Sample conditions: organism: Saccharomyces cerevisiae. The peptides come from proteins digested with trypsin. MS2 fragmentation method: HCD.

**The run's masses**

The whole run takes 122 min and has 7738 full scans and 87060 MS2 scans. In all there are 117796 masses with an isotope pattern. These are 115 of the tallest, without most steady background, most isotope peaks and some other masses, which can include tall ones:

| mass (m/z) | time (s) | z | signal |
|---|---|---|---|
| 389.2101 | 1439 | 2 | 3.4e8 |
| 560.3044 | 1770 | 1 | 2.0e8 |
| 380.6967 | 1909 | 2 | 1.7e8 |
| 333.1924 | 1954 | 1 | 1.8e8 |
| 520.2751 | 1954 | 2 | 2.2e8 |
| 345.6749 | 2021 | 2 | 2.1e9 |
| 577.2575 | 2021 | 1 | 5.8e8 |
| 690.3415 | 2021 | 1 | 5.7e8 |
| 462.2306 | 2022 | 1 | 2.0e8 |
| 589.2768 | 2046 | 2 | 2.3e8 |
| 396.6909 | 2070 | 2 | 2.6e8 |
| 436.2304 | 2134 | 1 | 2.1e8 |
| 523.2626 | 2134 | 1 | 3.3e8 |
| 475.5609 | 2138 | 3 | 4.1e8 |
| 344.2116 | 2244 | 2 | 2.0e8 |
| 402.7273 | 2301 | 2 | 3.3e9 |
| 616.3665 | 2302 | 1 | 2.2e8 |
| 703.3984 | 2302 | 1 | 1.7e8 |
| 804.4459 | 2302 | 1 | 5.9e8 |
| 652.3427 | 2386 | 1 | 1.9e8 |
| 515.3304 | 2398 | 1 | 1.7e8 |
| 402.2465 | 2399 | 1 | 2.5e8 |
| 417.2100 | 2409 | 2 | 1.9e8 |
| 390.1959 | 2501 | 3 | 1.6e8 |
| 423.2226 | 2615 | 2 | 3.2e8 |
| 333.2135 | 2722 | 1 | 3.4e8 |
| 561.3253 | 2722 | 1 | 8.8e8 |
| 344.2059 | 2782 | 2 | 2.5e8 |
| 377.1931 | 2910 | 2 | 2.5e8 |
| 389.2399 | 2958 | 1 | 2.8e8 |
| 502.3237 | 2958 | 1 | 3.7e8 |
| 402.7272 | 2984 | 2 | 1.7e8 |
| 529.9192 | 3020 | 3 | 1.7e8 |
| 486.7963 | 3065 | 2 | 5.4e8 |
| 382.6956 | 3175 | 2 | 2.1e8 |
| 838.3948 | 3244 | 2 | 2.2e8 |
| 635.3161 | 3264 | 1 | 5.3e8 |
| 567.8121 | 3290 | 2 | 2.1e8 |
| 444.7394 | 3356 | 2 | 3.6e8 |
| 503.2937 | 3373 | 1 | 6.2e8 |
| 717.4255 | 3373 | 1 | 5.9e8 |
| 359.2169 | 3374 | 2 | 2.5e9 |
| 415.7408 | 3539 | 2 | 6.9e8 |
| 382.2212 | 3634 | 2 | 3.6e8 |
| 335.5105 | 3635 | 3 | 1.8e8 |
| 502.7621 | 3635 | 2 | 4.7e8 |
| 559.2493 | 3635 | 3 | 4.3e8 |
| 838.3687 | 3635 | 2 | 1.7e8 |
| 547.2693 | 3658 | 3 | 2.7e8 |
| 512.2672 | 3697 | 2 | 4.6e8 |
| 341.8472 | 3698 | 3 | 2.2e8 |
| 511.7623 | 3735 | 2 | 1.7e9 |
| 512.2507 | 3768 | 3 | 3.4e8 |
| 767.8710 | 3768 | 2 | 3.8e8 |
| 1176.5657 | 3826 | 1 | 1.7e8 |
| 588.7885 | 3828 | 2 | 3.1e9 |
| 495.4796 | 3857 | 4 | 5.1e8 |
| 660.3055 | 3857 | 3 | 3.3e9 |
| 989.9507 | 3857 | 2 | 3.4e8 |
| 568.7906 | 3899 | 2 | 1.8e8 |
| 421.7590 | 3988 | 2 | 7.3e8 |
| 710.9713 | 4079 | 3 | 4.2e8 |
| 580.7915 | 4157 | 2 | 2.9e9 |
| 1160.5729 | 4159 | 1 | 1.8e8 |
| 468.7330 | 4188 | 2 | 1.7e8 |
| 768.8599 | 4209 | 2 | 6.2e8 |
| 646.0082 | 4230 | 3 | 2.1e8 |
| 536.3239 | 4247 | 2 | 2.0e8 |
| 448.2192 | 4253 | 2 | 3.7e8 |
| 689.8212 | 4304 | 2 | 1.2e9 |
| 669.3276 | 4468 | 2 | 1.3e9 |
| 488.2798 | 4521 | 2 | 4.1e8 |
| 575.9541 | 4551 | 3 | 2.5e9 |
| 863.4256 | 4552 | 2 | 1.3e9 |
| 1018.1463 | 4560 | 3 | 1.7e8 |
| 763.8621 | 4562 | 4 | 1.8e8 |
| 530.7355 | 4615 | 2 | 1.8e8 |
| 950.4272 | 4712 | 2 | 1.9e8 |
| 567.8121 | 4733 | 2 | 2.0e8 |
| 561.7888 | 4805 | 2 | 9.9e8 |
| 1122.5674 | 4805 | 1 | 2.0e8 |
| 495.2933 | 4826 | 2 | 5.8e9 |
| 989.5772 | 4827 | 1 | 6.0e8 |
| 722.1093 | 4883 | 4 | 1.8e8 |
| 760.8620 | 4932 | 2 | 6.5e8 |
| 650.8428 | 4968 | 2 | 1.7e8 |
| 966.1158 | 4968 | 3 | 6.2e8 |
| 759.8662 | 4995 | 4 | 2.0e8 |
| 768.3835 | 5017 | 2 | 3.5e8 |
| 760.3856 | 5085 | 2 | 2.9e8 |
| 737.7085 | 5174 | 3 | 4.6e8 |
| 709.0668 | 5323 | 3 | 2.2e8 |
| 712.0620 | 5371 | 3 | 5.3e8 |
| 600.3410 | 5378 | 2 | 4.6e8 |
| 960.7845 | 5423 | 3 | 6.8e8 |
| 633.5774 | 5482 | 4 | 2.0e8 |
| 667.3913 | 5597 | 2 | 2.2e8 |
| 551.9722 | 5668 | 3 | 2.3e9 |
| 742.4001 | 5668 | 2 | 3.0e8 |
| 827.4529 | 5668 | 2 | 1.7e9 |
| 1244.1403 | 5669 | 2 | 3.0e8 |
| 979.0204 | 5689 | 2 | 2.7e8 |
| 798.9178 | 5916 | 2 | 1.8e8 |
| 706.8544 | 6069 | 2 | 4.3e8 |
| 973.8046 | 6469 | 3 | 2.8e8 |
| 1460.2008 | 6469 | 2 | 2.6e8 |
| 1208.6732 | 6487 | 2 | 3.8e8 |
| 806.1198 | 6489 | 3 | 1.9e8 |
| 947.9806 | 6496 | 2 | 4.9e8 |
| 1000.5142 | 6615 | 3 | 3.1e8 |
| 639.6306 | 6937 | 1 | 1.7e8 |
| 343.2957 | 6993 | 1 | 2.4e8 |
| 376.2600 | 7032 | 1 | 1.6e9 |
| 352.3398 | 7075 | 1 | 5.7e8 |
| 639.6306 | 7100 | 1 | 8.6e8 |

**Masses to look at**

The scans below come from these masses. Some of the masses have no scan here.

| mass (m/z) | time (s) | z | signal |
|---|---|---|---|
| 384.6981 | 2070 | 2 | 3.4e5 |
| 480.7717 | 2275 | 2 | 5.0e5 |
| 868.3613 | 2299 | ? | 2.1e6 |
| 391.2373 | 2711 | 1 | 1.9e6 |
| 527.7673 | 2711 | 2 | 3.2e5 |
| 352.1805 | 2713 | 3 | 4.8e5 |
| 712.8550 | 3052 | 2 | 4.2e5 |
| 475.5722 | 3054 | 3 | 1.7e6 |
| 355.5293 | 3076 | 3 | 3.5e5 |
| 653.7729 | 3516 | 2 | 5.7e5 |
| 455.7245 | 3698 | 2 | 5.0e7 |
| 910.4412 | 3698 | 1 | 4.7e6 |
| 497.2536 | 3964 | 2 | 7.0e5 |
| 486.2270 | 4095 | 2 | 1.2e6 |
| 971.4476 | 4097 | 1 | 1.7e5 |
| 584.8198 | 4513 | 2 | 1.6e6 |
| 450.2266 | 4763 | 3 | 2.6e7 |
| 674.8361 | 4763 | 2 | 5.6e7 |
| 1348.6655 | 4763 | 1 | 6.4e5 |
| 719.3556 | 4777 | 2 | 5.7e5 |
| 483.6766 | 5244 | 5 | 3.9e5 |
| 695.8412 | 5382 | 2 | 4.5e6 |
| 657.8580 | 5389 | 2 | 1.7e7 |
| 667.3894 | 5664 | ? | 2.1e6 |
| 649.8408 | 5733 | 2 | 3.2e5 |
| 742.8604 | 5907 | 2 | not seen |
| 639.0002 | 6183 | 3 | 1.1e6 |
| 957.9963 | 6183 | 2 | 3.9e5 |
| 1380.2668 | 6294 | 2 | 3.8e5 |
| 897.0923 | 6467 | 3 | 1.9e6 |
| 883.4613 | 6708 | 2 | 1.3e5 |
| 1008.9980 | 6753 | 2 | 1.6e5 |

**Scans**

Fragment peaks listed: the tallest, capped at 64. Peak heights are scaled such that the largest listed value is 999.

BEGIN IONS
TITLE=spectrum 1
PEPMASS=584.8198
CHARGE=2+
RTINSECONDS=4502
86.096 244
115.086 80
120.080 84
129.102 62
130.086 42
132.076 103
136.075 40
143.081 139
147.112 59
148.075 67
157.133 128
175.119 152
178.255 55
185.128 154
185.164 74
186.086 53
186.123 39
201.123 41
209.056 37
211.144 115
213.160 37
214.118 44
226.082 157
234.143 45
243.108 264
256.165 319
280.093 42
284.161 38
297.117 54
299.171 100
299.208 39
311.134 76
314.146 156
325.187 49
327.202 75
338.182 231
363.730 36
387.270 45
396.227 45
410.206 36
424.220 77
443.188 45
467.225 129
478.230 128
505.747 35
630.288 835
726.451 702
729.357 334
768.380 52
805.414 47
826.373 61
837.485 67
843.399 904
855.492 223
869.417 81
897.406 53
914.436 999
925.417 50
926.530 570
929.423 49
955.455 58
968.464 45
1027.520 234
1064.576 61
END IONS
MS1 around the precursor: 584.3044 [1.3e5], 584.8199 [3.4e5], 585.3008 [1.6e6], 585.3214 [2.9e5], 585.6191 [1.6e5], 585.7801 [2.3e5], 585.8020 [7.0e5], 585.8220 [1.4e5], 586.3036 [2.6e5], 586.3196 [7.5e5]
Best match: NQAEPLEVIR (0.99)
Annotated peaks: 86.096 -> imm. L/I, 175.119 -> y1, 226.082 -> b2-NH3, 243.108 -> b2, 297.117 -> b3-NH3, 314.146 -> b3, 363.730 -> y6++, 387.270 -> y3, 443.188 -> b4, 726.451 -> y6, 837.485 -> y7-H2O, 855.492 -> y7, 926.530 -> y8

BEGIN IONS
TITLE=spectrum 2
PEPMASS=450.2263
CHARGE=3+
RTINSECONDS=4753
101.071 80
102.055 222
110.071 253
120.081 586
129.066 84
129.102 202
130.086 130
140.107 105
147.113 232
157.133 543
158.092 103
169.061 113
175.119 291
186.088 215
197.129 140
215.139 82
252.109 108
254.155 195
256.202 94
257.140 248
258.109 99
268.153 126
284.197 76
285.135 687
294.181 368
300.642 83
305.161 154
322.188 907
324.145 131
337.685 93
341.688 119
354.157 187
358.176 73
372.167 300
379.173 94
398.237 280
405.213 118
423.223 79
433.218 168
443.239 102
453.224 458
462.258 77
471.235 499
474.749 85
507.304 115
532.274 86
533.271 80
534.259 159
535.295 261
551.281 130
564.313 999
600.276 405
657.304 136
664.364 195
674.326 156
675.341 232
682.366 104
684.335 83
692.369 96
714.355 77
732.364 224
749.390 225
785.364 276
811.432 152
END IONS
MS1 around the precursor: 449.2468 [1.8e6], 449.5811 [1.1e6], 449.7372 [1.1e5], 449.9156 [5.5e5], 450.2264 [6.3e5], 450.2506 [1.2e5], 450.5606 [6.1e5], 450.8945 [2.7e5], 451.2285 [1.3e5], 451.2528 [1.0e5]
Best match: HFSVEGQLEFR (0.99)
Annotated peaks: 101.071 -> imm. Q, 102.055 -> imm. E, 110.071 -> imm. H, 120.081 -> imm. F, 158.092 -> y1-NH3, 175.119 -> y1, 186.088 -> internal GQ, 257.140 -> a2, 285.135 -> b2, 300.642 -> b5++, 305.161 -> y2-NH3, 322.188 -> y2, 337.685 -> y5-H2O++, 354.157 -> b3-H2O, 372.167 -> b3, 433.218 -> y3-H2O, 443.239 -> a4, 453.224 -> b4-H2O, 471.235 -> b4, 564.313 -> y4, 600.276 -> b5, 657.304 -> b6, 675.341 -> y5-NH3, 692.369 -> y5, 732.364 -> y6-NH3, 749.390 -> y6, 785.364 -> b7

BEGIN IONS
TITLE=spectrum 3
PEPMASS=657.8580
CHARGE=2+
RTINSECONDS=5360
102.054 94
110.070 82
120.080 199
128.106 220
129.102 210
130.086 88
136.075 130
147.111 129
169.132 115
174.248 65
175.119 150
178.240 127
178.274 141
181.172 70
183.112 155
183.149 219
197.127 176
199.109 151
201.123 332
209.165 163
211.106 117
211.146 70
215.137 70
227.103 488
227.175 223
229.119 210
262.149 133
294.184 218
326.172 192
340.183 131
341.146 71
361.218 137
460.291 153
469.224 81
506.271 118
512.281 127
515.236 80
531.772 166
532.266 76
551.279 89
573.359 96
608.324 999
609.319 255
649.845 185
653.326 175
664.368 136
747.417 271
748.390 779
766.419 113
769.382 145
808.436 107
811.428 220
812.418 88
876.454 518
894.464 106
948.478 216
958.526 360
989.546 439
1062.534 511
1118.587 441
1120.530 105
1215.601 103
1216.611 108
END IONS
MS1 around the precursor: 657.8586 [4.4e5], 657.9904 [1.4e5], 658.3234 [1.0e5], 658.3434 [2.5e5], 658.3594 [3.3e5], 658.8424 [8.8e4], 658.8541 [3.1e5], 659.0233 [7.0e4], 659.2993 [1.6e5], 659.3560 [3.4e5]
Best match: VPEIEC[+71.0371]LVVSR (0.90)
Annotated peaks: 102.054 -> imm. E, 169.132 -> a2, 175.119 -> y1, 197.127 -> b2, 262.149 -> y2, 326.172 -> b3, 361.218 -> y3, 460.291 -> y4, 551.279 -> y9-NH3++, 608.324 -> y10++, 747.417 -> y6, 876.454 -> y7, 989.546 -> y8, 1118.587 -> y9

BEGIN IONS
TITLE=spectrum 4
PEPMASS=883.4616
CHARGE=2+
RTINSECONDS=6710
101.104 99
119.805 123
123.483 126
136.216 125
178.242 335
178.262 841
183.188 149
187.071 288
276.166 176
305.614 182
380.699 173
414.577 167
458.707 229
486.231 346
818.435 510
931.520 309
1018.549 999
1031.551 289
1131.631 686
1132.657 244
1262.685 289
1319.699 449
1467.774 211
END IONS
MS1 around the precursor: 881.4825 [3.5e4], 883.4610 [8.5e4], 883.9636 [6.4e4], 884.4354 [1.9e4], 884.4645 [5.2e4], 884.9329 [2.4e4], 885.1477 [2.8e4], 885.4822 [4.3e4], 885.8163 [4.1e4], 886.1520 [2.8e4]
Best match: EGLFGMLSILNDSLTR (0.99)
Annotated peaks: 187.071 -> b2, 276.166 -> y2, 486.231 -> b5-H2O, 818.435 -> y7, 931.520 -> y8, 1018.549 -> y9, 1131.631 -> y10, 1262.685 -> y11, 1319.699 -> y12

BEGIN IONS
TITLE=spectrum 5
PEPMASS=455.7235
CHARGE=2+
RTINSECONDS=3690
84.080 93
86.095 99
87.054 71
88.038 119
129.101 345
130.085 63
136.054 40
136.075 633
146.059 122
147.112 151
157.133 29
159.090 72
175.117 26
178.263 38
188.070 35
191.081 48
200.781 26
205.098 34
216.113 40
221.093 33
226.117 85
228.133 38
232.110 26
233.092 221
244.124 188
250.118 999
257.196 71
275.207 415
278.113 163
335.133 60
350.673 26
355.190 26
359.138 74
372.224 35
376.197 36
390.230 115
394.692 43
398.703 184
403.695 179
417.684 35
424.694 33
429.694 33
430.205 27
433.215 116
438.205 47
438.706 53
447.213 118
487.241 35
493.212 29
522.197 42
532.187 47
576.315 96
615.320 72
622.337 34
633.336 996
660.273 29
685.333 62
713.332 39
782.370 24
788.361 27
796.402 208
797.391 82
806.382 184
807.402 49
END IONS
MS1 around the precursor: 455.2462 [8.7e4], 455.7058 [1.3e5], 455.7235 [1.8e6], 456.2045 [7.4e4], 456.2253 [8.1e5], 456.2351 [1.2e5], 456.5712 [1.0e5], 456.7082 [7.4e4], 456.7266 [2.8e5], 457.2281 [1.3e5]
Best match: NYGWDKK (0.99)
Annotated peaks: 84.080 -> imm. K-NH3, 87.054 -> a1, 88.038 -> imm. D, 129.101 -> y1-H2O, 130.085 -> y1-NH3, 136.075 -> imm. Y, 147.112 -> y1, 159.090 -> imm. W, 221.093 -> internal YG, 250.118 -> a2, 257.196 -> y2-H2O, 275.207 -> y2, 278.113 -> b2, 335.133 -> b3, 372.224 -> y3-H2O, 390.230 -> y3, 398.703 -> y6++, 430.205 -> internal WDK, 447.213 -> precursor-NH3++, 522.197 -> internal YGWD, 576.315 -> y4, 615.320 -> y5-H2O, 633.336 -> y5, 796.402 -> y6

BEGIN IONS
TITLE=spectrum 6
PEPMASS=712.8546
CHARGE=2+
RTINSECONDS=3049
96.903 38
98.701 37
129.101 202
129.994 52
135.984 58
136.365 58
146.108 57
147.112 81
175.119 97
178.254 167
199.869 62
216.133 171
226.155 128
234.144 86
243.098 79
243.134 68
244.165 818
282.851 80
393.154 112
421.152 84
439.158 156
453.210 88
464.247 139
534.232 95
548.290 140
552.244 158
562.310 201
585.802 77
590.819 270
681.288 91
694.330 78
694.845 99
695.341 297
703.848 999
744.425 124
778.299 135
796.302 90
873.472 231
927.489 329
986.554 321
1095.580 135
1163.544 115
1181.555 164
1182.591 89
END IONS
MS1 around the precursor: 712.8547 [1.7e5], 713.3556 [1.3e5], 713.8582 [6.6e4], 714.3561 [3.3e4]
Best match: EDGHLEDGLSKPK (0.99)
Annotated peaks: 129.101 -> y1-H2O, 147.112 -> y1, 216.133 -> internal SK, 226.155 -> y2-H2O, 243.134 -> internal LE, 244.165 -> y2, 421.152 -> b4-H2O, 439.158 -> b4, 534.232 -> b5-H2O, 552.244 -> b5, 562.310 -> y10++, 590.819 -> y11++, 681.288 -> b6, 703.848 -> precursor-H2O++, 744.425 -> y7, 778.299 -> b7-H2O, 796.302 -> b7, 873.472 -> y8, 986.554 -> y9, 1163.544 -> b11-H2O, 1181.555 -> b11

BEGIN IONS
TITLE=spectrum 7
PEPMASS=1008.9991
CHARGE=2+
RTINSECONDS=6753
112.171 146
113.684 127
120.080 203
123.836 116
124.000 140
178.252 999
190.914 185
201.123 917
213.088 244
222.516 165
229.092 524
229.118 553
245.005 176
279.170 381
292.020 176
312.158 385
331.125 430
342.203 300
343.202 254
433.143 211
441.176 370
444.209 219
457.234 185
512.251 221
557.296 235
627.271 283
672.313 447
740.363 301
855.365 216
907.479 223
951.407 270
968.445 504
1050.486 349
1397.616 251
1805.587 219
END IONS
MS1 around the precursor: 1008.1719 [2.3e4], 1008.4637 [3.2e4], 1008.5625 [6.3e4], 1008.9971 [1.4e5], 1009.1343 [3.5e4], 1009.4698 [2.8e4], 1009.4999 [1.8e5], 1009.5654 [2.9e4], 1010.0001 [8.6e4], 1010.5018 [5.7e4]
Best match: NNPDVSGGNIVSQDLLDLF (0.90)
Annotated peaks: 120.080 -> imm. F, 229.092 -> b2, 279.170 -> y2, 331.125 -> internal SQD, 342.203 -> internal DLL, 441.176 -> b4, 444.209 -> internal SQDL, 627.271 -> b6, 855.365 -> b9, 951.407 -> b10-NH3, 968.445 -> b10, 1050.486 -> b11-NH3, 1397.616 -> b14

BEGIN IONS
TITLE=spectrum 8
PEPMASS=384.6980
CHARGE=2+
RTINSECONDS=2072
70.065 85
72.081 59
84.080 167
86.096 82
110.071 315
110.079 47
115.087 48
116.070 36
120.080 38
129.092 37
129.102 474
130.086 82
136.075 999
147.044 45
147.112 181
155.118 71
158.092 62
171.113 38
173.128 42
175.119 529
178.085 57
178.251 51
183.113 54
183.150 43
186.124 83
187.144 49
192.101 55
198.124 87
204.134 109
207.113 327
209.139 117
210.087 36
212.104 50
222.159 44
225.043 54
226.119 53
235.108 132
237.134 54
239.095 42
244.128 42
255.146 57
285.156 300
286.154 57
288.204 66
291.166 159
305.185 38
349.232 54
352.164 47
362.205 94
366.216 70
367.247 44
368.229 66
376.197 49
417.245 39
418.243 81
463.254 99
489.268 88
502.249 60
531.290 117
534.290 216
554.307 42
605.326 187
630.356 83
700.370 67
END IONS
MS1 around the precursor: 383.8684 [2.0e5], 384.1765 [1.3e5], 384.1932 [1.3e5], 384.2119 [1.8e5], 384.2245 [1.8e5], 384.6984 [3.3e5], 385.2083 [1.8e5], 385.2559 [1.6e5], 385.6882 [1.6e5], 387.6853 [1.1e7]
Best match: YAATASGK (0.99)
Annotated peaks: 84.080 -> imm. K-NH3, 129.102 -> y1-H2O, 130.086 -> y1-NH3, 136.075 -> imm. Y, 147.112 -> y1, 186.124 -> y2-H2O, 204.134 -> y2, 207.113 -> a2, 226.119 -> internal AAT-H2O, 235.108 -> b2, 244.128 -> internal AAT, 291.166 -> y3, 362.205 -> y4, 463.254 -> y5, 534.290 -> y6, 605.326 -> y7

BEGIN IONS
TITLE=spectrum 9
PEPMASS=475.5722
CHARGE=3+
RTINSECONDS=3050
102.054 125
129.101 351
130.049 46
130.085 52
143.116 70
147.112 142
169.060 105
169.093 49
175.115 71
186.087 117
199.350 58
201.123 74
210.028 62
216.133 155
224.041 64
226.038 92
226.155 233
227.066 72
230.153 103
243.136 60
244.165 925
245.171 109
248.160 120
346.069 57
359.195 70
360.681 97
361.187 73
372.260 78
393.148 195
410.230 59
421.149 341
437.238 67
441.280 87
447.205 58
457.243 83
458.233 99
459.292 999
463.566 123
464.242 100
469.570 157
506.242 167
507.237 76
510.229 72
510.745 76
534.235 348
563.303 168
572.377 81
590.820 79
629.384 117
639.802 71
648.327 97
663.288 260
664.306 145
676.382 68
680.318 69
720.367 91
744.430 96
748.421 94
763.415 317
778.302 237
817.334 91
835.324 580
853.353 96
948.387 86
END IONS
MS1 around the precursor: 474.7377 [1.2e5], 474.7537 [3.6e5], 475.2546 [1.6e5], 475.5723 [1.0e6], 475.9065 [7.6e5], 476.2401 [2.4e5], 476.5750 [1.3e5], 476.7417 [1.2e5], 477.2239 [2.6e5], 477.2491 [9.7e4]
The same neutral mass as scan 6, at another charge and at about the same time. Shared peaks include scan 6's y1, y2, y7 and y11++.
Best match: EDGHLEDGLSKPK (0.99)
Annotated peaks: 102.054 -> a1, 129.101 -> y1-H2O, 130.085 -> y1-NH3, 147.112 -> y1, 201.123 -> internal LS, 216.133 -> internal SK, 226.155 -> y2-H2O, 227.066 -> b2-H2O, 230.153 -> y4++, 243.136 -> internal LE, 244.165 -> y2, 372.260 -> y3, 421.149 -> b4-H2O, 437.238 -> y8++, 441.280 -> y4-H2O, 459.292 -> y4, 469.570 -> precursor-H2O+++, 534.235 -> b5-H2O, 572.377 -> y5, 590.820 -> y11++, 639.802 -> b12++, 648.327 -> y12++, 744.430 -> y7, 778.302 -> b7-H2O, 835.324 -> b8-H2O

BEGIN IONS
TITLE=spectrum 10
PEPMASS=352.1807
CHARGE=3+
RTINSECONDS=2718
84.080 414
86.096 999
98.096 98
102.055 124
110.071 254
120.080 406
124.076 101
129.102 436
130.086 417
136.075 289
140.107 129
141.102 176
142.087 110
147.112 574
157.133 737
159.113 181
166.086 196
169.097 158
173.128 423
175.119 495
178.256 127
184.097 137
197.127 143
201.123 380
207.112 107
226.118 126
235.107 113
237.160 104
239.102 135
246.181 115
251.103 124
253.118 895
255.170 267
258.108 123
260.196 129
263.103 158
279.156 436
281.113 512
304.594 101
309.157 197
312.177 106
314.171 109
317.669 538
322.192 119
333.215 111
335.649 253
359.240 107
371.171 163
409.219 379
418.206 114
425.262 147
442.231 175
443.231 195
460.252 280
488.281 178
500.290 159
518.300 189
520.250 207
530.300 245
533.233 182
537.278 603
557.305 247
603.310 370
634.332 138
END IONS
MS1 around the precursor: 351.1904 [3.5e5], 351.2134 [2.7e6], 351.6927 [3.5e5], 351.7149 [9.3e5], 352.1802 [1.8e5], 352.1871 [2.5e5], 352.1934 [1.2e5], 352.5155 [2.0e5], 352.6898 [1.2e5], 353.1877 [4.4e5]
Best match: SLIAHDNER (0.99)
Annotated peaks: 86.096 -> imm. L/I, 102.055 -> imm. E, 110.071 -> imm. H, 173.128 -> a2, 175.119 -> y1, 201.123 -> b2, 335.649 -> y5++, 371.171 -> y6++, 418.206 -> y3, 533.233 -> y4

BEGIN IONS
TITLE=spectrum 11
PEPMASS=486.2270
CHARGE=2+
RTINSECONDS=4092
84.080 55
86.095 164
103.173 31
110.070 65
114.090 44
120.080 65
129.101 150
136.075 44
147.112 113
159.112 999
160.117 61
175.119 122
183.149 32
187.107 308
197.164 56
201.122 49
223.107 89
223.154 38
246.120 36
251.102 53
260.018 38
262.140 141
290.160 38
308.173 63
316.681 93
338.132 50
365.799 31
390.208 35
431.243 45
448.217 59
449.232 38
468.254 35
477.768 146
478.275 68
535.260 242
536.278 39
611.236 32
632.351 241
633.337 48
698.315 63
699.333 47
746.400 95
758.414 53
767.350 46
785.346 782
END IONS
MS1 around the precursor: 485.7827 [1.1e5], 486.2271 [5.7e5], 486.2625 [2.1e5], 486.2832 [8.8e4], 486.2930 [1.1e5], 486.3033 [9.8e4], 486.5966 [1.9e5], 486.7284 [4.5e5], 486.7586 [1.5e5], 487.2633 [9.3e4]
Best match: SVSYSWDK (0.99)
Annotated peaks: 84.080 -> imm. K-NH3, 129.101 -> y1-H2O, 136.075 -> imm. Y, 147.112 -> y1, 159.112 -> a2, 160.117 -> a2 isotope, 187.107 -> b2, 223.107 -> internal SY-CO, 251.102 -> internal SY, 262.140 -> y2, 338.132 -> internal SYS, 448.217 -> y3, 535.260 -> y4, 698.315 -> y5, 767.350 -> y6-H2O, 785.346 -> y6

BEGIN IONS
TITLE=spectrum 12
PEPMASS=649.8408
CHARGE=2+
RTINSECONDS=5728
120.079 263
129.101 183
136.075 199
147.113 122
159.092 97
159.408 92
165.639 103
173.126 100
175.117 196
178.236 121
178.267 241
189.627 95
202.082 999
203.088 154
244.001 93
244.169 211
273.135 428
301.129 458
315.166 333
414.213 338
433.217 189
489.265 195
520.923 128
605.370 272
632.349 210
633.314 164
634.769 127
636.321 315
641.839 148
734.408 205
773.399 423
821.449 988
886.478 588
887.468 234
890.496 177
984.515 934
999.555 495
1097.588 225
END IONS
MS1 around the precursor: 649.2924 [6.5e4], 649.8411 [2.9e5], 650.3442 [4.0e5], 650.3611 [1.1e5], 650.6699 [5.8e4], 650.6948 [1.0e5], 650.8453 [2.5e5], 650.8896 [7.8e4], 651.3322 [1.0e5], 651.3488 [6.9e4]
Best match: SNLYSEFAVIR (0.99)
Annotated peaks: 120.079 -> imm. F, 136.075 -> imm. Y, 175.117 -> y1, 202.082 -> b2, 315.166 -> b3, 605.370 -> y5, 734.408 -> y6, 821.449 -> y7, 984.515 -> y8, 1097.588 -> y9

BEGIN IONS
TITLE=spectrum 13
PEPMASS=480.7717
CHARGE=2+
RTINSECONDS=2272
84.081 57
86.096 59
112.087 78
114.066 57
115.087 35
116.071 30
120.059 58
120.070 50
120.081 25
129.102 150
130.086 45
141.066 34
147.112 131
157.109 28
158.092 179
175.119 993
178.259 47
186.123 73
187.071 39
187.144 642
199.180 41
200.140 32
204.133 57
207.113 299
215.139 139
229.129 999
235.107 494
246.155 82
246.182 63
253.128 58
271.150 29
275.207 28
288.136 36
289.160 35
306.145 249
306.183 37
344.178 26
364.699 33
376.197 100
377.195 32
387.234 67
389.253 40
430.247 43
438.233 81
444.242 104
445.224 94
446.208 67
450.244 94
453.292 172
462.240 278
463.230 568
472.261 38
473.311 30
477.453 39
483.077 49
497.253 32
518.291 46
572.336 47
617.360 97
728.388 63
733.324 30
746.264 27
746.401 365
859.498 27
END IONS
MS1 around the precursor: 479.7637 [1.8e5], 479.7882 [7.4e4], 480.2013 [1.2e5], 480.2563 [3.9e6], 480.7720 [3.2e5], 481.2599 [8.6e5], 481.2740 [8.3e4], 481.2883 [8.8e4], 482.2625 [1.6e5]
Best match: TIEVENKK (0.99)
Annotated peaks: 84.081 -> imm. K-NH3, 86.096 -> imm. L/I, 129.102 -> y1-H2O, 130.086 -> y1-NH3, 147.112 -> y1, 187.144 -> a2, 215.139 -> b2, 275.207 -> y2, 344.178 -> b3, 364.699 -> y6-H2O++, 389.253 -> y3, 430.247 -> y7++, 472.261 -> precursor-NH3++, 518.291 -> y4, 617.360 -> y5, 728.388 -> y6-H2O, 746.401 -> y6

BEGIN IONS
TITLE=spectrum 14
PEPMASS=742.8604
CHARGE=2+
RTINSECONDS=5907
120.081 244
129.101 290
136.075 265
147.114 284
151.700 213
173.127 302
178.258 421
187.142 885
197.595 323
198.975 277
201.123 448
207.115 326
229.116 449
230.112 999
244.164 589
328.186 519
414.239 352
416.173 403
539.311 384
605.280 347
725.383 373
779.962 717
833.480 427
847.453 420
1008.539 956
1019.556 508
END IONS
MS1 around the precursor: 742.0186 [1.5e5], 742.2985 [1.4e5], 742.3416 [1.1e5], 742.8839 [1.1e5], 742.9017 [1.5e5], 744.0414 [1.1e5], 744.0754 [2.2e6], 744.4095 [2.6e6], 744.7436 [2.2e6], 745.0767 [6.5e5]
Best match: no confident match

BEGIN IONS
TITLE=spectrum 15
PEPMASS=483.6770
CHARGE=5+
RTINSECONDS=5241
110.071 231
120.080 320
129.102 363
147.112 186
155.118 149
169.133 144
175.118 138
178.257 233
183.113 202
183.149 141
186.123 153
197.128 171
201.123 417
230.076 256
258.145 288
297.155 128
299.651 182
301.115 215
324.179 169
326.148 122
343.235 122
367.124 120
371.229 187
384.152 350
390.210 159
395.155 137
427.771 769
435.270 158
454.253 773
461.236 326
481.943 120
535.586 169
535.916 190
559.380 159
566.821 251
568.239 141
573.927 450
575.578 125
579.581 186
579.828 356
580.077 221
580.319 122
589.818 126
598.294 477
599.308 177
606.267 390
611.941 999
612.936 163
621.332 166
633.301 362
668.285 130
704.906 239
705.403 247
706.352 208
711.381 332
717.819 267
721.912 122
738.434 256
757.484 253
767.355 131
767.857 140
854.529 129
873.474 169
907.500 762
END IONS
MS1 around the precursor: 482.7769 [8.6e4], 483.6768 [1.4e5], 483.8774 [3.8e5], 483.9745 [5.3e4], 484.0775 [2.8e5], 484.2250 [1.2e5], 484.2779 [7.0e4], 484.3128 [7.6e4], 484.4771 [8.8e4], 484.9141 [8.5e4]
Best match: VGKENFALIHVSLVPVIHGEQK (0.90)
Annotated peaks: 110.071 -> imm. H, 120.080 -> imm. F, 129.102 -> a2, 147.112 -> y1, 258.145 -> y2-NH3, 299.651 -> y5++, 435.270 -> internal ALIH, 454.253 -> y8++, 461.236 -> y4, 598.294 -> y5, 704.906 -> b13++, 705.403 -> b13++ isotope, 711.381 -> y6, 721.912 -> y13++, 907.500 -> y8

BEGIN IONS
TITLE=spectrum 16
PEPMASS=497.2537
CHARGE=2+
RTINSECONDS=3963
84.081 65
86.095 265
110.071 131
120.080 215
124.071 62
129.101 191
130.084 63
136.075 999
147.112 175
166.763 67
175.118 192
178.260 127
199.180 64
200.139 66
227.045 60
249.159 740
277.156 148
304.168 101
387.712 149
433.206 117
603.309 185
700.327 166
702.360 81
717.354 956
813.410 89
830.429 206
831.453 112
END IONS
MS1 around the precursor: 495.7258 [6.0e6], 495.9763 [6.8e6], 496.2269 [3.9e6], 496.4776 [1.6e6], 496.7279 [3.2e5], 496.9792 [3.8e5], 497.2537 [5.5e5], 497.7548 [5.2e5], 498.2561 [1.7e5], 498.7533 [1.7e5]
Best match: YLNGLEER (0.99)
Annotated peaks: 86.095 -> imm. L/I, 136.075 -> imm. Y, 175.118 -> y1, 249.159 -> a2, 277.156 -> b2, 304.168 -> y2, 433.206 -> y3, 603.309 -> y5, 700.327 -> y6-NH3, 717.354 -> y6, 813.410 -> y7-NH3, 830.429 -> y7

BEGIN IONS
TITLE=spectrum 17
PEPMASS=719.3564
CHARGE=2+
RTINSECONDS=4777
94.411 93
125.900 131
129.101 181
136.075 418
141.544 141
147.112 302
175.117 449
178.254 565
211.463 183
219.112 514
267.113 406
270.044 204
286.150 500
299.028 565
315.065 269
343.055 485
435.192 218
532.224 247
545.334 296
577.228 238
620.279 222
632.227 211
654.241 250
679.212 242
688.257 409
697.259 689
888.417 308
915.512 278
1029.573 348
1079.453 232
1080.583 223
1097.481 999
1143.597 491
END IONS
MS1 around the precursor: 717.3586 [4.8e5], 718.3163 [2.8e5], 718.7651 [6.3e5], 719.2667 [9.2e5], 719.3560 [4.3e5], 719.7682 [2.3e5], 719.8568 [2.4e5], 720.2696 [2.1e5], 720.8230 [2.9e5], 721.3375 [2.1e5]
Best match: YMNNEQIGELVK (0.99)
Annotated peaks: 136.075 -> imm. Y, 147.112 -> y1, 267.113 -> a2, 545.334 -> y5, 915.512 -> y8, 1029.573 -> y9, 1079.453 -> b9, 1143.597 -> y10

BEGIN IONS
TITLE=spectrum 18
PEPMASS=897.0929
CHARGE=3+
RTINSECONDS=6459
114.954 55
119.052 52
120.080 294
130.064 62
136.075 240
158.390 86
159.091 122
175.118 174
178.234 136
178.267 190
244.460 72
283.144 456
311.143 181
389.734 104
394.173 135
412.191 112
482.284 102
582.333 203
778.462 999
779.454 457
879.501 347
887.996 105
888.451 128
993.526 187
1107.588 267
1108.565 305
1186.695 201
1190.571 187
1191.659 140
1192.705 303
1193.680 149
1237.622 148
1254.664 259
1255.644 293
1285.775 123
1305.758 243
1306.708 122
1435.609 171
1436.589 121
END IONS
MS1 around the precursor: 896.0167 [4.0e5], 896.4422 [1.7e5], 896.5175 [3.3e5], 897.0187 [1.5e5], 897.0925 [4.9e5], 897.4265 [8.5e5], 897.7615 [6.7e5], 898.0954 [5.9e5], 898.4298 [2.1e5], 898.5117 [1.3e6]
Best match: FYTEWGNHDWVFNNTPVFFLR (0.90)
Annotated peaks: 120.080 -> imm. F, 136.075 -> imm. Y, 159.091 -> imm. W, 175.118 -> y1, 283.144 -> a2, 311.143 -> b2, 389.734 -> y6++, 394.173 -> b3-H2O, 412.191 -> b3, 582.333 -> y4, 778.462 -> y6, 879.501 -> y7, 1107.588 -> y9, 1237.622 -> y10-NH3, 1254.664 -> y10, 1435.609 -> b11

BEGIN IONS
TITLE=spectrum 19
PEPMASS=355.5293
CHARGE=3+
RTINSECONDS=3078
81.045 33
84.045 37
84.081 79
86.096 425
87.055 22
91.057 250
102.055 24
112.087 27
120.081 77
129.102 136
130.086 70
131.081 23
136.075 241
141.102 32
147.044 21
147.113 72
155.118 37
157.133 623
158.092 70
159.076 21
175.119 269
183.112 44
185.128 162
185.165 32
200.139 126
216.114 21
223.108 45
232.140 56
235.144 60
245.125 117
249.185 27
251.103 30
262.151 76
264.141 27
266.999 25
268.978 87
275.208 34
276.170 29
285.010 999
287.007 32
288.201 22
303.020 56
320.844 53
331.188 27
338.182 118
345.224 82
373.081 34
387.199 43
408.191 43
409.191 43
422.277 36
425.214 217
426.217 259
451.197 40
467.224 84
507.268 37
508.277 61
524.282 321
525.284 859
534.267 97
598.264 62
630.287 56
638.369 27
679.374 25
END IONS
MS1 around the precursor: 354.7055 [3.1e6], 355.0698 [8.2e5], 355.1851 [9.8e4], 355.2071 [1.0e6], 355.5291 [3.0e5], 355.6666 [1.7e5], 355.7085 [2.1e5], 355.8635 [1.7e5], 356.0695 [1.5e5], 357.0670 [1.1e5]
Best match: NIGTEQFKK (0.90)
Annotated peaks: 84.045 -> imm. E-H2O, 84.081 -> imm. K-NH3, 86.096 -> imm. L/I, 87.055 -> a1, 102.055 -> imm. E, 120.081 -> imm. F, 129.102 -> y1-H2O, 130.086 -> y1-NH3, 147.113 -> y1, 200.139 -> a2, 275.208 -> y2, 331.188 -> y5-H2O++, 422.277 -> y3, 679.374 -> y5

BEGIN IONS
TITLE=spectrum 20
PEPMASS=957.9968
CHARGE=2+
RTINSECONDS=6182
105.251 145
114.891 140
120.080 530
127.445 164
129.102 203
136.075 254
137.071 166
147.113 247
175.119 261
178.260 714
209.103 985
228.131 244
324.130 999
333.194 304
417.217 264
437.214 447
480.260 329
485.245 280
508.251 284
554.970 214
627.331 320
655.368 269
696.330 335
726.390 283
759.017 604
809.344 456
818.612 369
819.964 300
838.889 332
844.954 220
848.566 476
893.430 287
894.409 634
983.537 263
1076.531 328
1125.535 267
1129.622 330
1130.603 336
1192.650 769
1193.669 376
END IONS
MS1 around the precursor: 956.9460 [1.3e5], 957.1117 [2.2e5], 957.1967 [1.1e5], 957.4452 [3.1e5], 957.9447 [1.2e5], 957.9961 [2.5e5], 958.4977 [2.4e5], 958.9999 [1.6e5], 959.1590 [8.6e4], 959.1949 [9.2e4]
Best match: AHDIATNPNAAIVFFWK (0.99)
Annotated peaks: 120.080 -> imm. F, 129.102 -> y1-H2O, 147.113 -> y1, 209.103 -> b2, 324.130 -> b3, 333.194 -> y2, 437.214 -> b4, 480.260 -> y3, 508.251 -> b5, 627.331 -> y4, 726.390 -> y5, 1192.650 -> y10

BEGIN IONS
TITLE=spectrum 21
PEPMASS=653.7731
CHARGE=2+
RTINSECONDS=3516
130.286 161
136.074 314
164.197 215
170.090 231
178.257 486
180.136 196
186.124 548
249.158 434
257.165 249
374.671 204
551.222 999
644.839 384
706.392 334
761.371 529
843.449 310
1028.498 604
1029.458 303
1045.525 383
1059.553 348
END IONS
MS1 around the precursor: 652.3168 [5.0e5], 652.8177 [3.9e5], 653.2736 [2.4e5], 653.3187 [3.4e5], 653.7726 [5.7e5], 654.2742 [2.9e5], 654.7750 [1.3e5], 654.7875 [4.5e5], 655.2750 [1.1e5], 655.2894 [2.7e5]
Best match: unidentified

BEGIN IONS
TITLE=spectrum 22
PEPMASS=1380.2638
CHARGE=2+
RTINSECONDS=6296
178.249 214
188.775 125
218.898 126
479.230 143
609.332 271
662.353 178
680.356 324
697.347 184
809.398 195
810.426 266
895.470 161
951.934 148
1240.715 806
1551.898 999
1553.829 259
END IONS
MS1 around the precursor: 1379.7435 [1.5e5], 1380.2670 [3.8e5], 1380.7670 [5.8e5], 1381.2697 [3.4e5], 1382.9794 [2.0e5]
Best match: [+42.0106]-SAPTPLAEASQIPTIPALSPLTAKQSK (0.60)
Annotated peaks: 680.356 -> b7, 809.398 -> b8, 1240.715 -> y12, 1551.898 -> y15

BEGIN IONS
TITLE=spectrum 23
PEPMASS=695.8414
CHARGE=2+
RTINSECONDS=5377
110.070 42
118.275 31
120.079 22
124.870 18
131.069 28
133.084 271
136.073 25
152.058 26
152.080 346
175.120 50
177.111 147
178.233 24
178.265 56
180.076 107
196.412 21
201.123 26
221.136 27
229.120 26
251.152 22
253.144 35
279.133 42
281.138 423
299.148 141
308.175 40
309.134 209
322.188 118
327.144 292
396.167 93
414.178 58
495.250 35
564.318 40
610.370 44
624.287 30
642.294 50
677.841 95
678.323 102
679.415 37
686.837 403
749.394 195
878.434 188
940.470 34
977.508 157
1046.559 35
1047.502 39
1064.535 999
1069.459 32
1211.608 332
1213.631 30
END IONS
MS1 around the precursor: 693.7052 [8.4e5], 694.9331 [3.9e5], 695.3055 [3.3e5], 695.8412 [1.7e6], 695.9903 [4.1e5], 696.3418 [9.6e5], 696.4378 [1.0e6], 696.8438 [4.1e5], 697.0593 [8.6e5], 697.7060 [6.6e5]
Against scan 2, the neutral mass is about 42.01 Da heavier. Recurring here: that scan's y1, y2, y4 and y6. Moved by the same mass: scan 2's b2 to 327.144, b3 to 414.178, b5 to 642.294.
Best match: [+42.0106]-HFSVEGQLEFR (0.85)
Annotated peaks: 110.070 -> imm. H, 120.079 -> imm. F, 152.080 -> a1, 175.120 -> y1, 180.076 -> b1, 201.123 -> internal VE-CO, 229.120 -> internal VE, 299.148 -> a2, 309.134 -> b2-H2O, 322.188 -> y2, 327.144 -> b2, 396.167 -> b3-H2O, 414.178 -> b3, 564.318 -> y4, 624.287 -> b5-H2O, 642.294 -> b5, 686.837 -> precursor-H2O++, 749.394 -> y6, 878.434 -> y7, 940.470 -> b8, 977.508 -> y8, 1047.502 -> y9-NH3, 1064.535 -> y9, 1211.608 -> y10

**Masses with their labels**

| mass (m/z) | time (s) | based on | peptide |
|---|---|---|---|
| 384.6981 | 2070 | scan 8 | YAATASGK |
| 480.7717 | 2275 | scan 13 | TIEVENKK |
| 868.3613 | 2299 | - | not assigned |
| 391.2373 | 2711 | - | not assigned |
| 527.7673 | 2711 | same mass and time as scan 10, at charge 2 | SLIAHDNER |
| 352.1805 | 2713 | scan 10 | SLIAHDNER |
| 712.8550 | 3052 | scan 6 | EDGHLEDGLSKPK |
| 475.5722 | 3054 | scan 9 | EDGHLEDGLSKPK |
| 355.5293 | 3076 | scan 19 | NIGTEQFKK |
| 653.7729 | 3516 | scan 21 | not assigned |
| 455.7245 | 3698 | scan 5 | NYGWDKK |
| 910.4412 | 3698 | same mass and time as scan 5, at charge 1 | NYGWDKK |
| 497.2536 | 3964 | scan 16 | YLNGLEER |
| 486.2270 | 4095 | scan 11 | SVSYSWDK |
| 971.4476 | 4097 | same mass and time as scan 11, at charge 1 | SVSYSWDK |
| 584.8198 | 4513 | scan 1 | NQAEPLEVIR |
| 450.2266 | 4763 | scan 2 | HFSVEGQLEFR |
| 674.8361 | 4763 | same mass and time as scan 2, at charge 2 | HFSVEGQLEFR |
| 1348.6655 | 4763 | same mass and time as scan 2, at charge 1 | HFSVEGQLEFR |
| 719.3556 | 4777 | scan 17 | YMNNEQIGELVK |
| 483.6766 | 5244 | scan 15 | VGKENFALIHVSLVPVIHGEQK |
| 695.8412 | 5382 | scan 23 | [+42.0106]-HFSVEGQLEFR |
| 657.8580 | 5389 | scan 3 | VPEIEC[+71.0371]LVVSR |
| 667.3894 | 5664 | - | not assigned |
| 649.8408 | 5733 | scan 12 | SNLYSEFAVIR |
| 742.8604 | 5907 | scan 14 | not assigned |
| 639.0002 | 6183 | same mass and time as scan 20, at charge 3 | AHDIATNPNAAIVFFWK |
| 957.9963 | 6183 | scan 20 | AHDIATNPNAAIVFFWK |
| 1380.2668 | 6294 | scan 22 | [+42.0106]-SAPTPLAEASQIPTIPALSPLTAKQSK (uncertain) |
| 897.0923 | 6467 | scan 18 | FYTEWGNHDWVFNNTPVFFLR |
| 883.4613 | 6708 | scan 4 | EGLFGMLSILNDSLTR |
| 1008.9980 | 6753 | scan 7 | NNPDVSGGNIVSQDLLDLF |